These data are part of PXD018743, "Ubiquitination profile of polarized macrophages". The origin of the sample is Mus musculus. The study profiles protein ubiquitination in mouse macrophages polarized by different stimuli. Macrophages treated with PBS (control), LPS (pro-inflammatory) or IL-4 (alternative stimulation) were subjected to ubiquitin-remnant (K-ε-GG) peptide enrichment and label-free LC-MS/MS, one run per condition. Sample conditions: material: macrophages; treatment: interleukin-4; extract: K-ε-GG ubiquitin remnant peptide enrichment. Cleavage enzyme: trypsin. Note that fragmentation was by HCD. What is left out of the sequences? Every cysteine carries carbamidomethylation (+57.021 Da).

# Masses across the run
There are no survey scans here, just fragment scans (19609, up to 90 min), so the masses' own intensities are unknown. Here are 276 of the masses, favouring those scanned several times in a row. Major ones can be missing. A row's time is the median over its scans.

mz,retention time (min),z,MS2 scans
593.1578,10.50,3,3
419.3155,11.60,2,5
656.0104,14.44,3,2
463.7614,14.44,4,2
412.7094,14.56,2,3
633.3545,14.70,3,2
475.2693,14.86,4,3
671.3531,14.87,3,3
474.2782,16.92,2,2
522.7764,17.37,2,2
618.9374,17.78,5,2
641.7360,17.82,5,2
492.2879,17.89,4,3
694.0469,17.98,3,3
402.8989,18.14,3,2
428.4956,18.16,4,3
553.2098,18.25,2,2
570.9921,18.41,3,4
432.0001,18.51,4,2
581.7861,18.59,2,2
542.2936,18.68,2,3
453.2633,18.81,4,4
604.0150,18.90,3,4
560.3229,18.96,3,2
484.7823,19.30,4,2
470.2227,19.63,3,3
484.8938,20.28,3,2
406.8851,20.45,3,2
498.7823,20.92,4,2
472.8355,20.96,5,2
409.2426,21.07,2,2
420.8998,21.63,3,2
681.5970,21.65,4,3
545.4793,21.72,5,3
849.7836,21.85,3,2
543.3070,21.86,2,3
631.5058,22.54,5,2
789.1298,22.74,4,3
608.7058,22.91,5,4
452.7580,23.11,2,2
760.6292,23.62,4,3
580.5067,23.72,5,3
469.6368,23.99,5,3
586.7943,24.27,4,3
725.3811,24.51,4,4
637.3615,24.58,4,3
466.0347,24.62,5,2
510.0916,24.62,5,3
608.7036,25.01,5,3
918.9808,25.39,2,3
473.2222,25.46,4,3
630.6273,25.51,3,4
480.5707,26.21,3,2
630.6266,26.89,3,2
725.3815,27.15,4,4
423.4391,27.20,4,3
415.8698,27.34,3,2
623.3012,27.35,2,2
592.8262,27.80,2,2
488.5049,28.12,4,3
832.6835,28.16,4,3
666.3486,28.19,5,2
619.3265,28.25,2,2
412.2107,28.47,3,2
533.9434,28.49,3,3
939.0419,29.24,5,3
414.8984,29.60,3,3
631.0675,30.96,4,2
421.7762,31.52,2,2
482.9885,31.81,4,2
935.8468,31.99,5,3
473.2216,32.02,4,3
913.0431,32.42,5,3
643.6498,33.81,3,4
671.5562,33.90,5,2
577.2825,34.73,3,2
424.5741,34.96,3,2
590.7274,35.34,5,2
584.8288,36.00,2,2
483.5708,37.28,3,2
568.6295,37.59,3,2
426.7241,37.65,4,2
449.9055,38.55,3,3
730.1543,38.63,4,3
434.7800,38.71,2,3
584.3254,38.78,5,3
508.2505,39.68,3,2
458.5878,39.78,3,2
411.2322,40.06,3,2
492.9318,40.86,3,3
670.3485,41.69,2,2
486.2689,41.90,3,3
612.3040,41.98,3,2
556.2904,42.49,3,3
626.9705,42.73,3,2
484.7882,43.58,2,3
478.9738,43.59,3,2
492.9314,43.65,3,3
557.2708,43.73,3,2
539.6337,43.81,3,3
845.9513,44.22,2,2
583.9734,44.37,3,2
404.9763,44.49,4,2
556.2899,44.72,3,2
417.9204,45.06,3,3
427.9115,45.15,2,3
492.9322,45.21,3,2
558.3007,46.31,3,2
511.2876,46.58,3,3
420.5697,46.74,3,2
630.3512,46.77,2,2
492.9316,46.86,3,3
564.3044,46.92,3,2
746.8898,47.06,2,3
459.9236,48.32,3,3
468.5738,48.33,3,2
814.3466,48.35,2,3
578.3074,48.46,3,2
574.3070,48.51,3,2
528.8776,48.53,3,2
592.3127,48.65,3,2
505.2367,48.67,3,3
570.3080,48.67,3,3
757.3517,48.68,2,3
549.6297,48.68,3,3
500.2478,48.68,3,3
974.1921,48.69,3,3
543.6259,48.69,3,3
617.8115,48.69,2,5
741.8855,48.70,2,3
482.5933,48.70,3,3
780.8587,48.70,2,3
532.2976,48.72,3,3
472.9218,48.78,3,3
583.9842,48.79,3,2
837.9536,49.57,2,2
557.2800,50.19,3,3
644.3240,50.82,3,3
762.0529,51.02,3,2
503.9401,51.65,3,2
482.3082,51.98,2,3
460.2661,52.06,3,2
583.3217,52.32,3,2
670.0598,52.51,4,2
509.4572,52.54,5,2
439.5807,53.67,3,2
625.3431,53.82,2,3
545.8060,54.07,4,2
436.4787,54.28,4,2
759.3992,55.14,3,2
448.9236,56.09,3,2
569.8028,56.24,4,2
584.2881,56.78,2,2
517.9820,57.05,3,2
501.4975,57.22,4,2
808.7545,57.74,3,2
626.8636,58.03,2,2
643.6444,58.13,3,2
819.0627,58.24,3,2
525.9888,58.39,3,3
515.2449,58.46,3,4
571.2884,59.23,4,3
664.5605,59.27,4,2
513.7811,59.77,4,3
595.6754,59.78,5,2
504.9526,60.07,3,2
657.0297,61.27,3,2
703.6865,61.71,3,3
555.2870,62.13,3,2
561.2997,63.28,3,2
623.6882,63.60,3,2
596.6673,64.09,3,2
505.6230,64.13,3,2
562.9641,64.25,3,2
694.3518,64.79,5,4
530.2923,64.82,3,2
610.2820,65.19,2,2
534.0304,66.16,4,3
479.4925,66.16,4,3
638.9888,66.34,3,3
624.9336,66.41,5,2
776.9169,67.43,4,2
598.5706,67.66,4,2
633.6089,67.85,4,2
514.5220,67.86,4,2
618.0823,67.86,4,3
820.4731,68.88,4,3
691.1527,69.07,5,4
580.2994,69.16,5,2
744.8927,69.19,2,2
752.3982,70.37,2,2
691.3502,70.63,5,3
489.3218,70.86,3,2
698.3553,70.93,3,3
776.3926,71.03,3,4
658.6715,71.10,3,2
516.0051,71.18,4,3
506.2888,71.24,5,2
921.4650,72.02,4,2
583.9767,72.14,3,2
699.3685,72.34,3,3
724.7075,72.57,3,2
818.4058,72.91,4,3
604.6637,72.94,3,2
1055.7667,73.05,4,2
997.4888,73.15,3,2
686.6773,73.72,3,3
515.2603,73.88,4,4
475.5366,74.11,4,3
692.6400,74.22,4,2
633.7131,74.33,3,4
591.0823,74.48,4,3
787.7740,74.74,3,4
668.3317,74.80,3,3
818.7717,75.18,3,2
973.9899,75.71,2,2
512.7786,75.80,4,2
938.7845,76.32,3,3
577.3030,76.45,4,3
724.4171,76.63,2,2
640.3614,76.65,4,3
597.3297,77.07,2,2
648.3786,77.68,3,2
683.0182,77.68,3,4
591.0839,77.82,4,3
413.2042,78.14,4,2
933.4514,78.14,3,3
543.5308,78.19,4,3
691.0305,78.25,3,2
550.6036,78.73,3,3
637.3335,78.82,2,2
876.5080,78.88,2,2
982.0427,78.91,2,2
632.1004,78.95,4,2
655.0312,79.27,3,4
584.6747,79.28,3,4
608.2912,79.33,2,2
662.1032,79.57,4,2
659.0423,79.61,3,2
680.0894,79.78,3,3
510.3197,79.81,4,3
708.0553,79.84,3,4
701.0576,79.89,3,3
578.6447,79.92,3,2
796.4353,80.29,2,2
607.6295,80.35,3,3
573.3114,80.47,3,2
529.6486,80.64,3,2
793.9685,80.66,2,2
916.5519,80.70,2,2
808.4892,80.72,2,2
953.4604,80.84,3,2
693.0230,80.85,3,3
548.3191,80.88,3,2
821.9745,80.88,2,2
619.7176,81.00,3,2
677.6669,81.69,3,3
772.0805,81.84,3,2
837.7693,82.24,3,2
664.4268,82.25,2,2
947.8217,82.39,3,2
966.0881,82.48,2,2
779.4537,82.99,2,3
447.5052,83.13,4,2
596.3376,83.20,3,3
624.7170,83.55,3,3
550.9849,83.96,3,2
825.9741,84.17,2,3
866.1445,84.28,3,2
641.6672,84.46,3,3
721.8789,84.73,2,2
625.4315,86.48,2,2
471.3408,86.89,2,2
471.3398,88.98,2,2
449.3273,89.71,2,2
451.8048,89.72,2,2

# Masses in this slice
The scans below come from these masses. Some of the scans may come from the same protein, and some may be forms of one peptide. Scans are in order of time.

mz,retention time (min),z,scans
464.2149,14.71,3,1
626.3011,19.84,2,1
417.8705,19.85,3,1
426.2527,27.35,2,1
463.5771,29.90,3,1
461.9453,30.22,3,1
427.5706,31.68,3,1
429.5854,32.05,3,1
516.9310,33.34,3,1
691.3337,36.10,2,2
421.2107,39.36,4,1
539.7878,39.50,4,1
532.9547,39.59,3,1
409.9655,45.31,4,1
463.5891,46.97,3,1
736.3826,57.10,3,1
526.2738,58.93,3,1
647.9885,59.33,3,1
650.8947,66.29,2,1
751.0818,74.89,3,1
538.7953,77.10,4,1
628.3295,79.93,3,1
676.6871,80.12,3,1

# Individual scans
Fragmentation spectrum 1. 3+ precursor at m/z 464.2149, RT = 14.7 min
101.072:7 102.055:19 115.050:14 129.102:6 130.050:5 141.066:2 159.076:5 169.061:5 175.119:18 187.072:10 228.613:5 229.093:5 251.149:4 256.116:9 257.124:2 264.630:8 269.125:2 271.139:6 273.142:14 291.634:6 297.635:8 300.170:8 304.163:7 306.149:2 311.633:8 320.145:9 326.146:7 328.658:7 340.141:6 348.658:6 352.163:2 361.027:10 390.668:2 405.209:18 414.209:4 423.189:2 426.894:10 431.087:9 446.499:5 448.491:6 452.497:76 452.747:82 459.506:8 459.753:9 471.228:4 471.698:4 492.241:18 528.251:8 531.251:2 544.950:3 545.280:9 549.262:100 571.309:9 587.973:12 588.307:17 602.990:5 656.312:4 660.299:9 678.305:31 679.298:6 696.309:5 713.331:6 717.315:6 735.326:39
Ions assigned:
- y1+, 175.119
- y2+, 304.163
- y3+, 405.209
- y4+, 492.241
- y5+, 549.262
- y6+, 678.305
- y7+, 735.326
- b2+, 300.170
- b4+, 414.209
- b5+, 528.251
- b5++, 264.630
- b6+, 656.312
- b6++, 328.658
- b7+, 713.331
- y5-H2O+, 531.251
- y6-H2O+, 660.299
- y7-H2O+, 717.315
- y8-H2O++, 423.189
- b5-NH3++, 256.116
- b6-NH3++, 320.145
- b7-NH3+, 696.309
- b7-NH3++, 348.658
- internal-GG, 115.050
- internal-GE-CO, 159.076
- internal-GE-H2O, 169.061
- internal-GE, 187.072
- internal-GGN, 229.093
- internal-K[GG]GGN, 471.228
- imm(Q), 101.072
- imm(E), 102.055
Top hit: GK[GG]GGNQGEGSTER (high, 99%)
Source protein: Acyl-CoA 6-desaturase (Fads2, Q9Z0R9)

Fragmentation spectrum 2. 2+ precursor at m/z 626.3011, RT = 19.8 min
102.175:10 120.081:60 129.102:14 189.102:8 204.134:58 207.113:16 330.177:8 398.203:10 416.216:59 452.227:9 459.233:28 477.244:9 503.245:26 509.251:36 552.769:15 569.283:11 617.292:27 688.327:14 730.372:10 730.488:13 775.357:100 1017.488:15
Ions assigned:
- y2+, 204.134
- y4+, 416.216
- y5+, 503.245
- y6+, 617.292
- y7+, 688.327
- y8+, 775.357
- y9+, 1017.488
- y9++, 509.251
- y10++, 552.769
- b3+, 477.244
- y1-H2O+, 129.102
- y4-H2O+, 398.203
- b3-H2O+, 459.233
- a2+, 207.113
- internal-SK[GG], 330.177
- imm(F), 120.081
Top hit: FSK[GG]SANSPDGK (high, 99%)
Source protein: Elongation factor 2 (Eef2, P58252)

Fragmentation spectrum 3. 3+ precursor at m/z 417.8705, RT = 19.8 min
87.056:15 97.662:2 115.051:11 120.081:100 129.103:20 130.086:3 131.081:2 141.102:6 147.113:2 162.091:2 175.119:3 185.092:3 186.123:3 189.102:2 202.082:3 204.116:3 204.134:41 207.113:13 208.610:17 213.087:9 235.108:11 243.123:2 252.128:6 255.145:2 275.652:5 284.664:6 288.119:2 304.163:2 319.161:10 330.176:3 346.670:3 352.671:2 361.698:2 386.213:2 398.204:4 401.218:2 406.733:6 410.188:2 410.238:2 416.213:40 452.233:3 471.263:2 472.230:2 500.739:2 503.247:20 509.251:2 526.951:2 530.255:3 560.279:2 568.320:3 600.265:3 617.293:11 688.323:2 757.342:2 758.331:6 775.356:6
The same neutral mass as scan 2, in a different charge state and at about the same time. The peaks in common include that scan's y2+, y4+, y5+, y6+, y7+, y8+ and y9++.
Ions assigned:
- y1+, 147.113
- y2+, 204.134
- y3+, 319.161
- y4+, 416.213
- y4++, 208.610
- y5+, 503.247
- y5++, 252.128
- y6+, 617.293
- y7+, 688.323
- y8+, 775.356
- y9++, 509.251
- b2+, 235.108
- y1-H2O+, 129.103
- y1-NH3+, 130.086
- y2-H2O+, 186.123
- y4-H2O+, 398.204
- y5-H2O++, 243.123
- y6-NH3+, 600.265
- y8-H2O+, 757.342
- y8-NH3+, 758.331
- y9-NH3++, 500.739
- b7-NH3++, 410.188
- a2+, 207.113
- internal-SP, 185.092
- internal-NS, 202.082
- internal-PD, 213.087
- internal-SK[GG], 330.176
- imm(N), 87.056
- imm(F), 120.081
Top hit: FSK[GG]SANSPDGK (high, 99%)
Source protein: Elongation factor 2 (Eef2, P58252)

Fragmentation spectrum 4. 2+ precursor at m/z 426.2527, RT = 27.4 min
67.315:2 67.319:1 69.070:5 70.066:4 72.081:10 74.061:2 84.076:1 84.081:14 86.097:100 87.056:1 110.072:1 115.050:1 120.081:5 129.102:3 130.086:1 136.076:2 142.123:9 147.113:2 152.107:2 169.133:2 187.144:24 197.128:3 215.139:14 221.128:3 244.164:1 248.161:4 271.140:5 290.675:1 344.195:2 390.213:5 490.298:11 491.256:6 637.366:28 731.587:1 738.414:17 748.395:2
Ions assigned:
- y1+, 147.113
- y2+, 248.161
- y5+, 490.298
- y6+, 637.366
- y7+, 738.414
- b2+, 215.139
- y1-H2O+, 129.102
- y1-NH3+, 130.086
- b2-H2O+, 197.128
- b3-H2O+, 344.195
- a2+, 187.144
- internal-FGKG, 390.213
- imm(T), 74.061
- imm(K-NH3), 84.081
- imm(L/I), 86.097
- imm(F), 120.081
Top hit: LTFGKGTK (fairly high, 85%)
Source protein: T cell receptor alpha joining 28 (Traj28, A0A0G2JFW3)

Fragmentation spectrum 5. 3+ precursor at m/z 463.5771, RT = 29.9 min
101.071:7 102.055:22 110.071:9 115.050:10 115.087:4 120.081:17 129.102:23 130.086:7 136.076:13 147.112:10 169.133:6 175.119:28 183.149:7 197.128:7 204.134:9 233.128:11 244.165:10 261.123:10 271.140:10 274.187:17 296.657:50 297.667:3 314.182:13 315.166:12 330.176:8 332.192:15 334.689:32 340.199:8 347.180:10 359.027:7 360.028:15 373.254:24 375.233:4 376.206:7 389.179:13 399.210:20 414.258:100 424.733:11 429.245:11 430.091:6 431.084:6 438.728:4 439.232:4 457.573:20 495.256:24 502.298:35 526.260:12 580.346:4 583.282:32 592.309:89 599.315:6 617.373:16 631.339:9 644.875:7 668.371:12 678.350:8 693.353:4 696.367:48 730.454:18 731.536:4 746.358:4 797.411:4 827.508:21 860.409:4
Ions assigned:
- y1+, 147.112
- y2+, 204.134
- y3+, 332.192
- y4+, 495.256
- y5+, 592.309
- y5++, 296.657
- y6+, 693.353
- y6++, 347.180
- b2+, 340.199
- b4+, 526.260
- b5+, 583.282
- b6+, 696.367
- b7+, 797.411
- b7++, 399.210
- y1-H2O+, 129.102
- y1-NH3+, 130.086
- y3-H2O+, 314.182
- y3-NH3+, 315.166
- b6-H2O+, 678.350
- b8-H2O++, 438.728
- a6+, 668.371
- precursor-H2O+++, 457.573
- internal-PY-CO, 233.128
- internal-PY, 261.123
- internal-PYQ, 389.179
- imm(Q), 101.071
- imm(E), 102.055
- imm(Y), 136.076
- b8-H2O++ isotope, 439.232
Top hit: PK[GG]GEGLTPYQGK (high, 99%)
Source protein: Zinc finger CCHC domain-containing protein 24 (Zcchc24, B2RVL6)

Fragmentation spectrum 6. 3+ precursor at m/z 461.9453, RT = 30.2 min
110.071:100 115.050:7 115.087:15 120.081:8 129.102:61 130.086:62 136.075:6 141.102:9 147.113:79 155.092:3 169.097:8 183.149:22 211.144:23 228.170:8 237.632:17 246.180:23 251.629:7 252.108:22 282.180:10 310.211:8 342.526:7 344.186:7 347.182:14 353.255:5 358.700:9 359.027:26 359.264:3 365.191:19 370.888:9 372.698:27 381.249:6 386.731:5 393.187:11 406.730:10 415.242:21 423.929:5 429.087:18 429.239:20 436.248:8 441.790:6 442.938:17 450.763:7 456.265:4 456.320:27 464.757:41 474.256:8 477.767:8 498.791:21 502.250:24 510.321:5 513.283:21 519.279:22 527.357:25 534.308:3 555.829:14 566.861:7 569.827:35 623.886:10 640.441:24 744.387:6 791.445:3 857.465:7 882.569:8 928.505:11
Ions assigned:
- y1+, 147.113
- y2+, 246.180
- y3+, 359.264
- y4+, 456.320
- y5+, 527.357
- y6+, 640.441
- y7+, 882.569
- y7++, 441.790
- y8++, 510.321
- y9++, 566.861
- y10++, 623.886
- b2+, 252.108
- b3+, 365.191
- b4+, 502.250
- b4++, 251.629
- b5+, 744.387
- b5++, 372.698
- b6+, 857.465
- b6++, 429.239
- b7+, 928.505
- b7++, 464.757
- b8++, 513.283
- b9++, 569.827
- y1-H2O+, 129.102
- y1-NH3+, 130.086
- y2-H2O+, 228.170
- b3-H2O+, 347.182
- a4+, 474.256
- precursor-NH3+++, 456.265
- internal-AP-CO, 141.102
- internal-AP, 169.097
- internal-PL-CO, 183.149
- internal-PL, 211.144
- internal-IAP, 282.180
- internal-PLV, 310.211
- internal-APLV, 381.249
- imm(H), 110.071
Top hit: HNLHK[GG]IAPLVK (high, 99%)
Source protein: Acyl-CoA 6-desaturase (Fads2, Q9Z0R9)

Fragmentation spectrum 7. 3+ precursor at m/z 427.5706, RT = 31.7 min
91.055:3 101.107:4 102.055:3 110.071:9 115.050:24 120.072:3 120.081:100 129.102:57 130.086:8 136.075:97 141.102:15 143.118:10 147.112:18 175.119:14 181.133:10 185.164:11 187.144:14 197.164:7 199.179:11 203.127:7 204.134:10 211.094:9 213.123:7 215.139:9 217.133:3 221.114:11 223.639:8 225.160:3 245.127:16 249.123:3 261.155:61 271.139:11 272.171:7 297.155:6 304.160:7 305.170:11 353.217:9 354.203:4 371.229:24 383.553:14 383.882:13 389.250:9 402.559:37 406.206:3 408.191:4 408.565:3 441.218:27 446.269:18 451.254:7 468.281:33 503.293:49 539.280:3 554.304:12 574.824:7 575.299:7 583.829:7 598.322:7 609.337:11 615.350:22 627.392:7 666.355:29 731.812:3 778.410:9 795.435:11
Ions assigned:
- y1+, 147.112
- y2+, 204.134
- y3+, 261.155
- y4+, 503.293
- y5+, 666.355
- b3+, 371.229
- b4+, 468.281
- b5+, 615.350
- b6+, 778.410
- y1-H2O+, 129.102
- y1-NH3+, 130.086
- b2-NH3+, 225.160
- b3-H2O+, 353.217
- b3-NH3+, 354.203
- b4-NH3+, 451.254
- b5-NH3+, 598.322
- a1+, 101.107
- internal-GG, 115.050
- internal-PF-CO, 217.133
- internal-PF, 245.127
- internal-YK[GG], 406.206
- internal-PFY, 408.191
- imm(E), 102.055
- imm(F), 120.081
- imm(Y), 136.075
Top hit: KIEPFYK[GG]GGK (high, 99%)
Source protein: Transducin beta-like protein 3 (Tbl3, Q8C4J7)

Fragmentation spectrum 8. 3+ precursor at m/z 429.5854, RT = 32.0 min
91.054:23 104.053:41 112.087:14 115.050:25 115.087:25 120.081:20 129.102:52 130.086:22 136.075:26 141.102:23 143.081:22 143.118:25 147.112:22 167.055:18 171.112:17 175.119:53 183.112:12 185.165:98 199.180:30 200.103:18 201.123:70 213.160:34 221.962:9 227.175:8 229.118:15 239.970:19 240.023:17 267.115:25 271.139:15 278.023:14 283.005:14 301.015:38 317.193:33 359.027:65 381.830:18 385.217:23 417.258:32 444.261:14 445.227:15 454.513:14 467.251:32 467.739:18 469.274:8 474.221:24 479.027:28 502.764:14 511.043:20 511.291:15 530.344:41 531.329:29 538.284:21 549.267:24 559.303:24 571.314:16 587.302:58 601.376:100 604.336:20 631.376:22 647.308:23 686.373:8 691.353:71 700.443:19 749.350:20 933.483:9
Ions assigned:
- y1+, 175.119
- y2+, 417.258
- y3+, 530.344
- y4+, 601.376
- y5+, 700.443
- b4+, 474.221
- b5+, 587.302
- b6+, 686.373
- y9-NH3++, 571.314
- imm(R-NH3), 112.087
Top hit: KTDEIVALK[GG]R (high, 99%)
Source protein: Cyclin-dependent kinase 11B (Cdk11b, P24788)

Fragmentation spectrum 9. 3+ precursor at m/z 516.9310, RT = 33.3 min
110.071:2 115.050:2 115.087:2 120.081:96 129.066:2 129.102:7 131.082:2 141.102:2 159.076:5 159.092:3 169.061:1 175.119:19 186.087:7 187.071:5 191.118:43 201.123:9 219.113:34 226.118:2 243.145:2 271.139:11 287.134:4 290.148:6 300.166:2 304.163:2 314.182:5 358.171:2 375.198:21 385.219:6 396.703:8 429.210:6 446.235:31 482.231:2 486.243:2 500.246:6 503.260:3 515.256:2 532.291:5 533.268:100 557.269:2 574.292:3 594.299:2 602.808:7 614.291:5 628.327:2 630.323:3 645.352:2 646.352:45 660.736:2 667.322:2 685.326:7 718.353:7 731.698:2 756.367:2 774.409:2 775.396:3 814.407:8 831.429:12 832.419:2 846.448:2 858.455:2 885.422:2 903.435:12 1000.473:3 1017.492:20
Ions assigned:
- y1+, 175.119
- y2+, 304.163
- y3+, 375.198
- y4+, 446.235
- y5+, 533.268
- y6+, 646.352
- y7+, 774.409
- y8+, 831.429
- y10+, 1017.492
- y11++, 630.323
- b2+, 219.113
- b3+, 290.148
- b4+, 532.291
- b6+, 718.353
- b8+, 903.435
- y2-NH3+, 287.134
- y3-NH3+, 358.171
- y4-NH3+, 429.210
- y8-NH3+, 814.407
- y10-NH3+, 1000.473
- b4-NH3+, 515.256
- b8-H2O+, 885.422
- b9-NH3++, 500.246
- a2+, 191.118
- internal-SA-CO, 131.082
- internal-SA, 159.076
- internal-GE-H2O, 169.061
- internal-GQ, 186.087
- internal-GE, 187.071
- internal-LS, 201.123
- internal-K[GG]G, 300.166
- internal-AK[GG], 314.182
- internal-AAK[GG], 385.219
- imm(F), 120.081
Top hit: FAAK[GG]GEGQLSAAER (high, 99%)
Source protein: Elongation factor 2 (Eef2, P58252)

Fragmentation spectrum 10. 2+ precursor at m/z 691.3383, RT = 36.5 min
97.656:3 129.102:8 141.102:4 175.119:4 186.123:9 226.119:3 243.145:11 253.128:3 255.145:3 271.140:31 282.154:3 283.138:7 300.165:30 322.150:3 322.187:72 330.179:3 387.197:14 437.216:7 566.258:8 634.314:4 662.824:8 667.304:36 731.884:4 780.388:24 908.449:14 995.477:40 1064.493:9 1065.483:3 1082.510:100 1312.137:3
Ions assigned:
- y1+, 175.119
- y2+, 322.187
- y3+, 437.216
- y4+, 566.258
- y5+, 667.304
- y6+, 780.388
- y7+, 908.449
- y8+, 995.477
- y9+, 1082.510
- y10++, 662.824
- b2+, 300.165
- b3+, 387.197
- y9-H2O+, 1064.493
- y9-NH3+, 1065.483
- b2-H2O+, 282.154
- b2-NH3+, 283.138
- internal-K[GG]S, 330.179
Top hit: GK[GG]SSQITEDFR (high, 99%)
Source protein: Acyl-CoA 6-desaturase (Fads2, Q9Z0R9)

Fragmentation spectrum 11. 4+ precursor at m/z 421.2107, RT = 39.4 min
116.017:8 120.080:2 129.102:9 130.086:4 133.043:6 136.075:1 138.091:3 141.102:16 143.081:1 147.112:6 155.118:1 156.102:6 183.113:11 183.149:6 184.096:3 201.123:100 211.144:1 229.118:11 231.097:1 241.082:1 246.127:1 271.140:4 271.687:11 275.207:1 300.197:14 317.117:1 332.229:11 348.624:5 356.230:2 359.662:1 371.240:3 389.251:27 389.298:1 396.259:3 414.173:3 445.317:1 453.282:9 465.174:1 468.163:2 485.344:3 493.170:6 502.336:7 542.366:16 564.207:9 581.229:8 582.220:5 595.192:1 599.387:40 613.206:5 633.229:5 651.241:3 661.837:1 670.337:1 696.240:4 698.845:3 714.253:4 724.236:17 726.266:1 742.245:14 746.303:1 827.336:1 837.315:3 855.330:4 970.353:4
Ions assigned:
- y1+, 147.112
- y2+, 389.251
- y3+, 502.336
- y4+, 599.387
- y4++, 300.197
- b2+, 229.118
- b8+, 970.353
- y1-H2O+, 129.102
- y1-NH3+, 130.086
- y2-H2O+, 371.240
- a2+, 201.123
- internal-IP-CO, 183.149
- internal-IP, 211.144
- internal-IK[GG], 356.230
- internal-PIK[GG], 453.282
- imm(C(cam)), 133.043
Top hit: DLEEDHACIPIK[GG]K (high, 99%)
Source protein: Elongation factor 2 (Eef2, P58252)

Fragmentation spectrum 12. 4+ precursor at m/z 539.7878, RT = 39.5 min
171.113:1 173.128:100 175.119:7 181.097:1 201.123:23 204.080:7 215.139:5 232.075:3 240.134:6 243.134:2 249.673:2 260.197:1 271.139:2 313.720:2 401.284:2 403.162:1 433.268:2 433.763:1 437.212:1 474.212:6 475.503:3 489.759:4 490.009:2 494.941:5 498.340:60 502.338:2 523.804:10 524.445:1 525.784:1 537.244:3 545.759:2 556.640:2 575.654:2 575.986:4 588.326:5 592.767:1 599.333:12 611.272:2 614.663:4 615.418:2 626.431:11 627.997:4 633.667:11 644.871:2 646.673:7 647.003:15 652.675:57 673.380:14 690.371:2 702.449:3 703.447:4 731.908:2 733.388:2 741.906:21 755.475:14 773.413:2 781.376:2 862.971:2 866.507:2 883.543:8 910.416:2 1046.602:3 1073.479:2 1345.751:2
Ions assigned:
- y1+, 175.119
- y3+, 401.284
- y4+, 498.340
- y4++, 249.673
- y5+, 626.431
- y5++, 313.720
- y6+, 755.475
- y7+, 883.543
- y8+, 1046.602
- y8++, 523.804
- y9++, 588.326
- y10++, 644.871
- y11+, 1345.751
- y11++, 673.380
- y12++, 741.906
- y12+++, 494.941
- y13++, 862.971
- y13+++, 575.654
- y14+++, 599.333
- y15+++, 652.675
- y15++++, 489.759
- y16+++, 690.371
- b2+, 201.123
- y7-NH3+, 866.507
- y7-H2O++, 433.268
- y7-NH3++, 433.763
- y12-NH3++, 733.388
- a2+, 173.128
- internal-GI, 171.113
- internal-CA-CO, 204.080
- internal-IE-CO, 215.139
- internal-CA, 232.075
- internal-IE, 243.134
- internal-HGIE, 437.212
- internal-CAK[GG], 474.212
- internal-CAK[GG]H, 611.272
- y15++++ isotope, 490.009
- y13+++ isotope, 575.986
Top hit: SLCAK[GG]HGIEYQEKPLLR (high, 99%)
Source protein: Acyl-CoA 6-desaturase (Fads2, Q9Z0R9)

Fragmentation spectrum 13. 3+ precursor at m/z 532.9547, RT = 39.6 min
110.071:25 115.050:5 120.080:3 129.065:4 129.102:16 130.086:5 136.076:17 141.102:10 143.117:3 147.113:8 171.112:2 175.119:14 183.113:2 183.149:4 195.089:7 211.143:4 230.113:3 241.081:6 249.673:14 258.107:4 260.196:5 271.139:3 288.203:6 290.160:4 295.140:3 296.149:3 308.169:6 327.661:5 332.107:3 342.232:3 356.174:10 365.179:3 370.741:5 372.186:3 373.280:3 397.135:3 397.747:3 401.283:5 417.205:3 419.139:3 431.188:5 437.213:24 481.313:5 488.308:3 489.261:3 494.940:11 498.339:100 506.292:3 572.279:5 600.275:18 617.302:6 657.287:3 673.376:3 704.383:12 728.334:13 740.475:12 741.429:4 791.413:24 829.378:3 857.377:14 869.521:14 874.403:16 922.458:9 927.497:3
Relative to scan 12, the neutral mass is about 559.28 Da lighter. Recurring here: scan 12's y1+, y3+, y4+ and y4++.
Ions assigned:
- y1+, 175.119
- y2+, 288.203
- y3+, 401.283
- y4+, 498.339
- y4++, 249.673
- y5+, 740.475
- y5++, 370.741
- y6+, 869.521
- b2+, 195.089
- b3+, 308.169
- b4+, 437.213
- b5+, 600.275
- b6+, 728.334
- b7+, 857.377
- y4-NH3+, 481.313
- b3-H2O+, 290.160
- a5+, 572.279
- a7+, 829.378
- internal-GI-CO, 143.117
- internal-GI, 171.112
- internal-PL-CO, 183.149
- internal-PL, 211.143
- internal-QE-CO, 230.113
- internal-QE, 258.107
- internal-EK[GG], 372.186
- imm(H), 110.071
- imm(Y), 136.076
Top hit: HGIEYQEK[GG]PLLR (high, 99%)
Source protein: Acyl-CoA 6-desaturase (Fads2, Q9Z0R9)

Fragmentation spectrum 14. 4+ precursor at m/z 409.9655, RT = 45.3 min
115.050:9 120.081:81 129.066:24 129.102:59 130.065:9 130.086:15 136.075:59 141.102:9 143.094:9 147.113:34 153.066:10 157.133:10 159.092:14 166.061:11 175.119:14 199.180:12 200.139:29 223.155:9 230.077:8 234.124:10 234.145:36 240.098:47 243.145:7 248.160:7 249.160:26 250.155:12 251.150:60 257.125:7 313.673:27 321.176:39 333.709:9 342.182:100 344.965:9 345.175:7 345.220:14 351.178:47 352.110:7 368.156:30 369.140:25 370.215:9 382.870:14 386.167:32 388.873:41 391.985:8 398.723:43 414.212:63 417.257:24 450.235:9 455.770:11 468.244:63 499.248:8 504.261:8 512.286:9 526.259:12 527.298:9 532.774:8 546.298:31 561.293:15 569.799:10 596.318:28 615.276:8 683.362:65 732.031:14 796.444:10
Ions assigned:
- y1+, 175.119
- y2+, 417.257
- y3+, 546.298
- y4+, 683.362
- y4++, 342.182
- y5+, 796.444
- y5++, 398.723
- y7++, 512.286
- y8++, 569.799
- y9++++, 313.673
- b2+, 257.125
- b3+, 386.167
- b4+, 499.248
- y8-NH3++, 561.293
- b2-NH3+, 240.098
- b3-H2O+, 368.156
- b3-NH3+, 369.140
Top hit: QQELDNLLHEK[GG]R (high, 99%)
Source protein: Transducin beta-like protein 3 (Tbl3, Q8C4J7)

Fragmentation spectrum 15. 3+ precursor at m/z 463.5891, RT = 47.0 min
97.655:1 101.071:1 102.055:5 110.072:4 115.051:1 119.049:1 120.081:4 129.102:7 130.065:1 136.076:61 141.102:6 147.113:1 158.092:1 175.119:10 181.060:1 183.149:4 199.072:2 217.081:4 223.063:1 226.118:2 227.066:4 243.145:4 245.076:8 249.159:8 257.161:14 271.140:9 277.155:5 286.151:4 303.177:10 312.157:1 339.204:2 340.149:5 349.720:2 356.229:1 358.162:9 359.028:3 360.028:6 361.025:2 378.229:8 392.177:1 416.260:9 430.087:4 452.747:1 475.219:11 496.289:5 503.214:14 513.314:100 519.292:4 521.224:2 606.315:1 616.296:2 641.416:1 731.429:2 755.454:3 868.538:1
Ions assigned:
- y1+, 175.119
- y2+, 303.177
- y3+, 416.260
- y4+, 513.314
- y4++, 257.161
- y5+, 755.454
- y5++, 378.229
- y6+, 868.538
- b2+, 245.076
- b3+, 358.162
- b4+, 521.224
- y1-NH3+, 158.092
- y2-NH3+, 286.151
- y4-NH3+, 496.289
- b2-H2O+, 227.066
- b3-H2O+, 340.149
- b4-H2O+, 503.214
- b5-H2O+, 616.296
- a1+, 102.055
- a2+, 217.081
- internal-LY-CO, 249.159
- internal-LY, 277.155
- internal-PIQ, 339.204
- internal-LK[GG], 356.229
- internal-YLK[GG], 519.292
- imm(Q), 101.071
- imm(Y), 136.076
Top hit: EDLYLK[GG]PIQR (high, 99%)
Source protein: Elongation factor 2 (Eef2, P58252)

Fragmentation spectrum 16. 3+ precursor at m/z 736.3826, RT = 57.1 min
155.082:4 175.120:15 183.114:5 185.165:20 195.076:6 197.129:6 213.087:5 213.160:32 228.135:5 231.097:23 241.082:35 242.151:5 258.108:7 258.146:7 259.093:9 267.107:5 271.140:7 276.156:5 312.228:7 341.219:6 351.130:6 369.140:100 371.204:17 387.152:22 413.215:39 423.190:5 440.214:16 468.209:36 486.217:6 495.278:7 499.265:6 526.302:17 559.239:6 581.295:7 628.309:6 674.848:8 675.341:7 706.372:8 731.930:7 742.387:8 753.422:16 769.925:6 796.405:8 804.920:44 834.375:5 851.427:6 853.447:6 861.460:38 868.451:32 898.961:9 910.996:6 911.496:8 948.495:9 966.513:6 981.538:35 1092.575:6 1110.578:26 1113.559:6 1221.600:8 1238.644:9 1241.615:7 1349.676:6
Ions assigned:
- y2+, 276.156
- y3+, 413.215
- y4+, 526.302
- y6+, 753.422
- y7+, 868.451
- y8+, 981.538
- y9+, 1110.578
- y10+, 1238.644
- y12++, 804.920
- y13++, 861.460
- y14++, 910.996
- b2+, 259.093
- b3+, 387.152
- b4+, 486.217
- y2-H2O+, 258.146
- y7-NH3+, 851.427
- y9-H2O+, 1092.575
- y10-NH3+, 1221.600
- y11-NH3+, 1349.676
- y11-H2O++, 674.848
- y11-NH3++, 675.341
- y12-NH3++, 796.405
- b2-H2O+, 241.082
- b3-H2O+, 369.140
- b4-H2O+, 468.209
- b5-H2O+, 581.295
- a2+, 231.097
- internal-VI-CO, 185.165
- internal-VI, 213.160
- internal-QV, 228.135
- internal-EQ, 258.108
- internal-HE, 267.107
- internal-QVI, 341.219
- internal-K[GG]Q, 371.204
- internal-K[GG]QQ, 499.265
- internal-K[GG]QQE, 628.309
- y14++ isotope, 911.496
Top hit: EEQVIK[GG]QQELDNLLHEK (high, 99%)
Source protein: Transducin beta-like protein 3 (Tbl3, Q8C4J7)

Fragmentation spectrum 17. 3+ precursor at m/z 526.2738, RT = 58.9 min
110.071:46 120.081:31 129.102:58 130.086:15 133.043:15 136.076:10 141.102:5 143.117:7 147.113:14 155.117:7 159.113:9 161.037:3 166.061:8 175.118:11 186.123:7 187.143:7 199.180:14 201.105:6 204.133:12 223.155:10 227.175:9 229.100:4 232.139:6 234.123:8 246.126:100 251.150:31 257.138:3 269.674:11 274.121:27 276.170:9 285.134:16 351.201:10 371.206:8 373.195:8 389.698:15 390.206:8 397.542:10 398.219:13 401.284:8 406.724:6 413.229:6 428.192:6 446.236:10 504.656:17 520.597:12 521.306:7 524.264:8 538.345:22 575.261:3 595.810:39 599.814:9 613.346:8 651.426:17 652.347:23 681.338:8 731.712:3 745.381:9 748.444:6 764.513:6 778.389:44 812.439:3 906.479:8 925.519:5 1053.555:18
Ions assigned:
- y1+, 147.113
- y2+, 204.133
- y3+, 351.201
- y5+, 521.306
- y6+, 681.338
- y7+, 778.389
- y7++, 389.698
- y8+, 906.479
- y9+, 1053.555
- y10++, 595.810
- y10+++, 397.542
- y11++, 652.347
- b2+, 274.121
- b4+, 524.264
- y1-H2O+, 129.102
- y1-NH3+, 130.086
- y2-H2O+, 186.123
- a1+, 133.043
- a2+, 246.126
- precursor-NH3+++, 520.597
- internal-IL-CO, 199.180
- internal-LH-CO, 223.155
- internal-IL, 227.175
- internal-LH, 251.150
- internal-HF-CO, 257.138
- internal-FK, 276.170
- internal-HF, 285.134
- internal-LHF, 398.219
- internal-HFK, 413.229
- internal-PCGL, 428.192
- internal-PCGLF, 575.261
- imm(H), 110.071
- imm(F), 120.081
Top hit: CILHFKPCGLFGK (high, 99%)
Source protein: Oxysterol-binding protein-related protein 2 (Osbpl2, Q8BX94)

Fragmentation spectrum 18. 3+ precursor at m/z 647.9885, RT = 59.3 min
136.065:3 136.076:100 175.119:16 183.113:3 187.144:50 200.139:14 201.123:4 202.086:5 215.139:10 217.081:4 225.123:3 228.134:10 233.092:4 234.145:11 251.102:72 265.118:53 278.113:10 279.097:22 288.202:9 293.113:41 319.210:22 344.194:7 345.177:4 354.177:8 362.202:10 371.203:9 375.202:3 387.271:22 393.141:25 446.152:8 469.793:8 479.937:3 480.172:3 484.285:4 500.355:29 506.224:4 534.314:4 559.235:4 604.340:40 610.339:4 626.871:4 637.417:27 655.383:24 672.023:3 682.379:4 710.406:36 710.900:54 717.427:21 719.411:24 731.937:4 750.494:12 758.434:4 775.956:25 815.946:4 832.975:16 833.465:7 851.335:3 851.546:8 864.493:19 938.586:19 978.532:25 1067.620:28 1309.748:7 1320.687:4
Ions assigned:
- y2+, 234.145
- y3+, 362.202
- y4+, 604.340
- y5+, 717.427
- y6+, 864.493
- y7+, 978.532
- y10+, 1320.687
- b2+, 293.113
- b7+, 851.335
- y3-H2O+, 344.194
- y3-NH3+, 345.177
- a2+, 265.118
- internal-LNF, 375.202
- internal-SEND, 446.152
- internal-IK[GG]Q, 484.285
- imm(Y), 136.076
Top hit: YELSENDLNFIK[GG]QSK (high, 99%)
Source protein: Elongation factor 2 (Eef2, P58252)

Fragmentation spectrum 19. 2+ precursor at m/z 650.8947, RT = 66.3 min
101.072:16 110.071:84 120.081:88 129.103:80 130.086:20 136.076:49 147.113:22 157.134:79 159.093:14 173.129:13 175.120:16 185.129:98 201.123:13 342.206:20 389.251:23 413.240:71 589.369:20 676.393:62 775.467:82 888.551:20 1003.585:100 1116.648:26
Ions assigned:
- y1+, 147.113
- y2+, 389.251
- y4+, 589.369
- y5+, 676.393
- y6+, 775.467
- y7+, 888.551
- y8+, 1003.585
- b2+, 185.129
- b4+, 413.240
- y1-H2O+, 129.103
- y1-NH3+, 130.086
- a2+, 157.134
- internal-SL-CO, 173.129
- internal-SL, 201.123
Top hit: ALIDIVSSLK[GG]K (high, 99%)
Source protein: Acyl-CoA 6-desaturase (Fads2, Q9Z0R9)

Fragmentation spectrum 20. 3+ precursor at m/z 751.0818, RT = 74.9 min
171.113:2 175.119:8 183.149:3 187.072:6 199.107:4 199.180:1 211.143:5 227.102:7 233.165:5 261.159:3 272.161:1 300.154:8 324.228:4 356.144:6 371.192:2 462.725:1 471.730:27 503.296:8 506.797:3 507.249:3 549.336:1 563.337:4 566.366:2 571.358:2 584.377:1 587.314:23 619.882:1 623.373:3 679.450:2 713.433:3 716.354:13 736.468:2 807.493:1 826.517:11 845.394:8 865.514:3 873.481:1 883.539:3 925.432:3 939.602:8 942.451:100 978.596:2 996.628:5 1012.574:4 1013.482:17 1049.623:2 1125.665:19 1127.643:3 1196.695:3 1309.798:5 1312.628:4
Ions assigned:
- y1+, 175.119
- y5+, 587.314
- y6+, 716.354
- y7+, 845.394
- y8+, 942.451
- y8++, 471.730
- y9+, 1013.482
- y9++, 507.249
- y12+, 1312.628
- b2+, 261.159
- b3+, 503.296
- b5+, 713.433
- b6+, 826.517
- b7+, 939.602
- b8+, 996.628
- b9+, 1125.665
- b9++, 563.337
- b10++, 619.882
- b11+, 1309.798
- y8-NH3+, 925.432
- y8-H2O++, 462.725
- a2+, 233.165
- internal-IG, 171.113
- internal-PL-CO, 183.149
- internal-GE, 187.072
- internal-PE-CO, 199.107
- internal-PL, 211.143
- internal-PE, 227.102
- internal-IGE, 300.154
- internal-PLL, 324.228
- internal-PEE, 356.144
- internal-GELA, 371.192
- internal-LK[GG]PL, 566.366
- internal-PLLIGE, 623.373
Top hit: FLK[GG]PLLIGELAPEEPSLDR (high, 99%)
Source protein: Acyl-CoA 6-desaturase (Fads2, Q9Z0R9)

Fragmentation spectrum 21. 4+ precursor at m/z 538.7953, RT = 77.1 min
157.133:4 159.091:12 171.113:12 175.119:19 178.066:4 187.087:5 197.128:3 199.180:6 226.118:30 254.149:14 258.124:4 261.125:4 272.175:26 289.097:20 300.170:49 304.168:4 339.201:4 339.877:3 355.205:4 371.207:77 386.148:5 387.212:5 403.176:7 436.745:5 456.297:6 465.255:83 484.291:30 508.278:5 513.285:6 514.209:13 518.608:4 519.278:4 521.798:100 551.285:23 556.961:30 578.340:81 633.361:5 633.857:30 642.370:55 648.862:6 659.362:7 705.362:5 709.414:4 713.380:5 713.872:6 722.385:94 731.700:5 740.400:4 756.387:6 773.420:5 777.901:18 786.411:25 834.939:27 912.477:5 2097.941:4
Ions assigned:
- y1+, 175.119
- y6+, 773.420
- y6++, 387.212
- y7++, 436.745
- y8++, 465.255
- y9++, 521.798
- y10++, 578.340
- y11++, 642.370
- y12++, 722.385
- y13++, 786.411
- y14++, 834.939
- y14+++, 556.961
- b2+, 300.170
- b3+, 371.207
- b4+, 484.291
- y4-NH3+, 508.278
- y6-NH3+, 756.387
- y8-NH3+, 912.477
- y9-NH3++, 513.285
- y11-H2O++, 633.361
- y11-NH3++, 633.857
- y12-H2O++, 713.380
- y12-NH3++, 713.872
- y13-NH3++, 777.901
- a2+, 272.175
- a4+, 456.297
- internal-LG, 171.113
- internal-PQ, 226.118
- internal-WA, 258.124
- internal-QC, 289.097
- internal-LPQ, 339.201
- internal-PQC, 386.148
- internal-PQCQ, 514.209
- imm(W), 159.091
Top hit: LWALPQCQLLGVFTGHRR (high, 99%)
Source protein: Transducin beta-like protein 3 (Tbl3, Q8C4J7)

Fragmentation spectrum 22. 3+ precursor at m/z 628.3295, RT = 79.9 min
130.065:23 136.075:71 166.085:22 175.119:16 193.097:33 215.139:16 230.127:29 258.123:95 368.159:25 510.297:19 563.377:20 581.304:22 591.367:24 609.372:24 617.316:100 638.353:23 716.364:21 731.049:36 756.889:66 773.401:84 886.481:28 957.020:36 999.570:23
Ions assigned:
- y1+, 175.119
- y5+, 617.316
- y7+, 773.401
- y8+, 886.481
- y9+, 999.570
- y13++, 756.889
- b2+, 258.123
- a2+, 230.127
Top hit: WALPQCQLLGVFTGHR (fairly high, 90%)
Source protein: Transducin beta-like protein 3 (Tbl3, Q8C4J7)

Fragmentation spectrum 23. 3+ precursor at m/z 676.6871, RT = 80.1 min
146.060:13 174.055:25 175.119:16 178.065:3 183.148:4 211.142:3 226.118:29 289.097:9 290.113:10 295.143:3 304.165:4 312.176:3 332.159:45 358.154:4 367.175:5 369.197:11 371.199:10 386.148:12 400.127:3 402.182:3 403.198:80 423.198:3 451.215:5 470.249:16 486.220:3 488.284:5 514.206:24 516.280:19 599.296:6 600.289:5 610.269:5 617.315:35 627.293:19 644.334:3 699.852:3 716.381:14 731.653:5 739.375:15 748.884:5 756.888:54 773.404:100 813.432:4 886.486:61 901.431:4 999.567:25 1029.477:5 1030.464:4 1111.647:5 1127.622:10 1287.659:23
Relative to scan 22, the neutral mass is about 145.07 Da heavier. Shared peaks include scan 22's y1+, y5+, y7+, y8+, y9+ and y13++. Moved by the same mass: scan 22's b2+ to 403.198 (b3+ here).
Ions assigned:
- y1+, 175.119
- y2+, 312.176
- y3+, 369.197
- y4+, 470.249
- y5+, 617.315
- y6+, 716.381
- y7+, 773.404
- y8+, 886.486
- y9+, 999.567
- y10+, 1127.622
- y11+, 1287.659
- y11++, 644.334
- y13++, 756.888
- y14++, 813.432
- b2+, 332.159
- b3+, 403.198
- b4+, 516.280
- b7+, 901.431
- b8+, 1029.477
- y5-H2O+, 599.296
- y5-NH3+, 600.289
- y12-NH3++, 699.852
- a2+, 304.165
- a4+, 488.284
- internal-LP-CO, 183.148
- internal-LP, 211.142
- internal-PQ, 226.118
- internal-QC, 289.097
- internal-W[Dioxidation]A, 290.113
- internal-PQC, 386.148
- internal-CQL, 402.182
- internal-PQCQ, 514.206
- internal-PQCQL, 627.293
Top hit: LW[Dioxidation]ALPQCQLLGVFTGHR (fairly high, 90%)
Source protein: Transducin beta-like protein 3 (Tbl3, Q8C4J7)

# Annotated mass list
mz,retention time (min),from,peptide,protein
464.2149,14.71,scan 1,GK[GG]GGNQGEGSTER,Fads2
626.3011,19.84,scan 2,FSK[GG]SANSPDGK,Eef2
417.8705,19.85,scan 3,FSK[GG]SANSPDGK,Eef2
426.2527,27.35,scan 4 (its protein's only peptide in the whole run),LTFGKGTK,Traj28 (rests on one peptide)
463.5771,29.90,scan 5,PK[GG]GEGLTPYQGK,Zcchc24
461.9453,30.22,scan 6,HNLHK[GG]IAPLVK,Fads2
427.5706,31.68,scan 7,KIEPFYK[GG]GGK,Tbl3
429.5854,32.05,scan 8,KTDEIVALK[GG]R,Cdk11b
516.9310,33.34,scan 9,FAAK[GG]GEGQLSAAER,Eef2
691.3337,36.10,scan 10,GK[GG]SSQITEDFR,Fads2
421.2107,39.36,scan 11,DLEEDHACIPIK[GG]K,Eef2
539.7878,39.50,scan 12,SLCAK[GG]HGIEYQEKPLLR,Fads2
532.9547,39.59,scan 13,HGIEYQEK[GG]PLLR,Fads2
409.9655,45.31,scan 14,QQELDNLLHEK[GG]R,Tbl3
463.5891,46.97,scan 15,EDLYLK[GG]PIQR,Eef2
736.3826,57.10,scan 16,EEQVIK[GG]QQELDNLLHEK,Tbl3
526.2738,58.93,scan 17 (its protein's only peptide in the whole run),CILHFKPCGLFGK,Osbpl2 (rests on one peptide)
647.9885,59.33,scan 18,YELSENDLNFIK[GG]QSK,Eef2
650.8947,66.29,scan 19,ALIDIVSSLK[GG]K,Fads2
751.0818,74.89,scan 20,FLK[GG]PLLIGELAPEEPSLDR,Fads2
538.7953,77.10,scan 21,LWALPQCQLLGVFTGHRR,Tbl3
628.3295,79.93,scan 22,WALPQCQLLGVFTGHR,Tbl3
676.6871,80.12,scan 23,LW[Dioxidation]ALPQCQLLGVFTGHR,Tbl3

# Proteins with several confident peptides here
- Scans 1, 6, 10, 12, 13, 19 and 20: 7 peptides of Acyl-CoA 6-desaturase (Fads2, Q9Z0R9). These scans cover residues 2-14, 85-114 and 394-432 of its 444 residues.
- Scans 2, 3, 9, 11, 15 and 18: 5 peptides of Elongation factor 2 (Eef2, P58252). These scans cover residues 79-93, 236-249, 273-283, 440-449 and 560-572 of its 858 residues.
- Scans 7, 14, 16, 21, 22 and 23: 6 peptides of Transducin beta-like protein 3 (Tbl3, Q8C4J7). These scans cover residues 20-29, 505-522 and 648-665 of its 801 residues.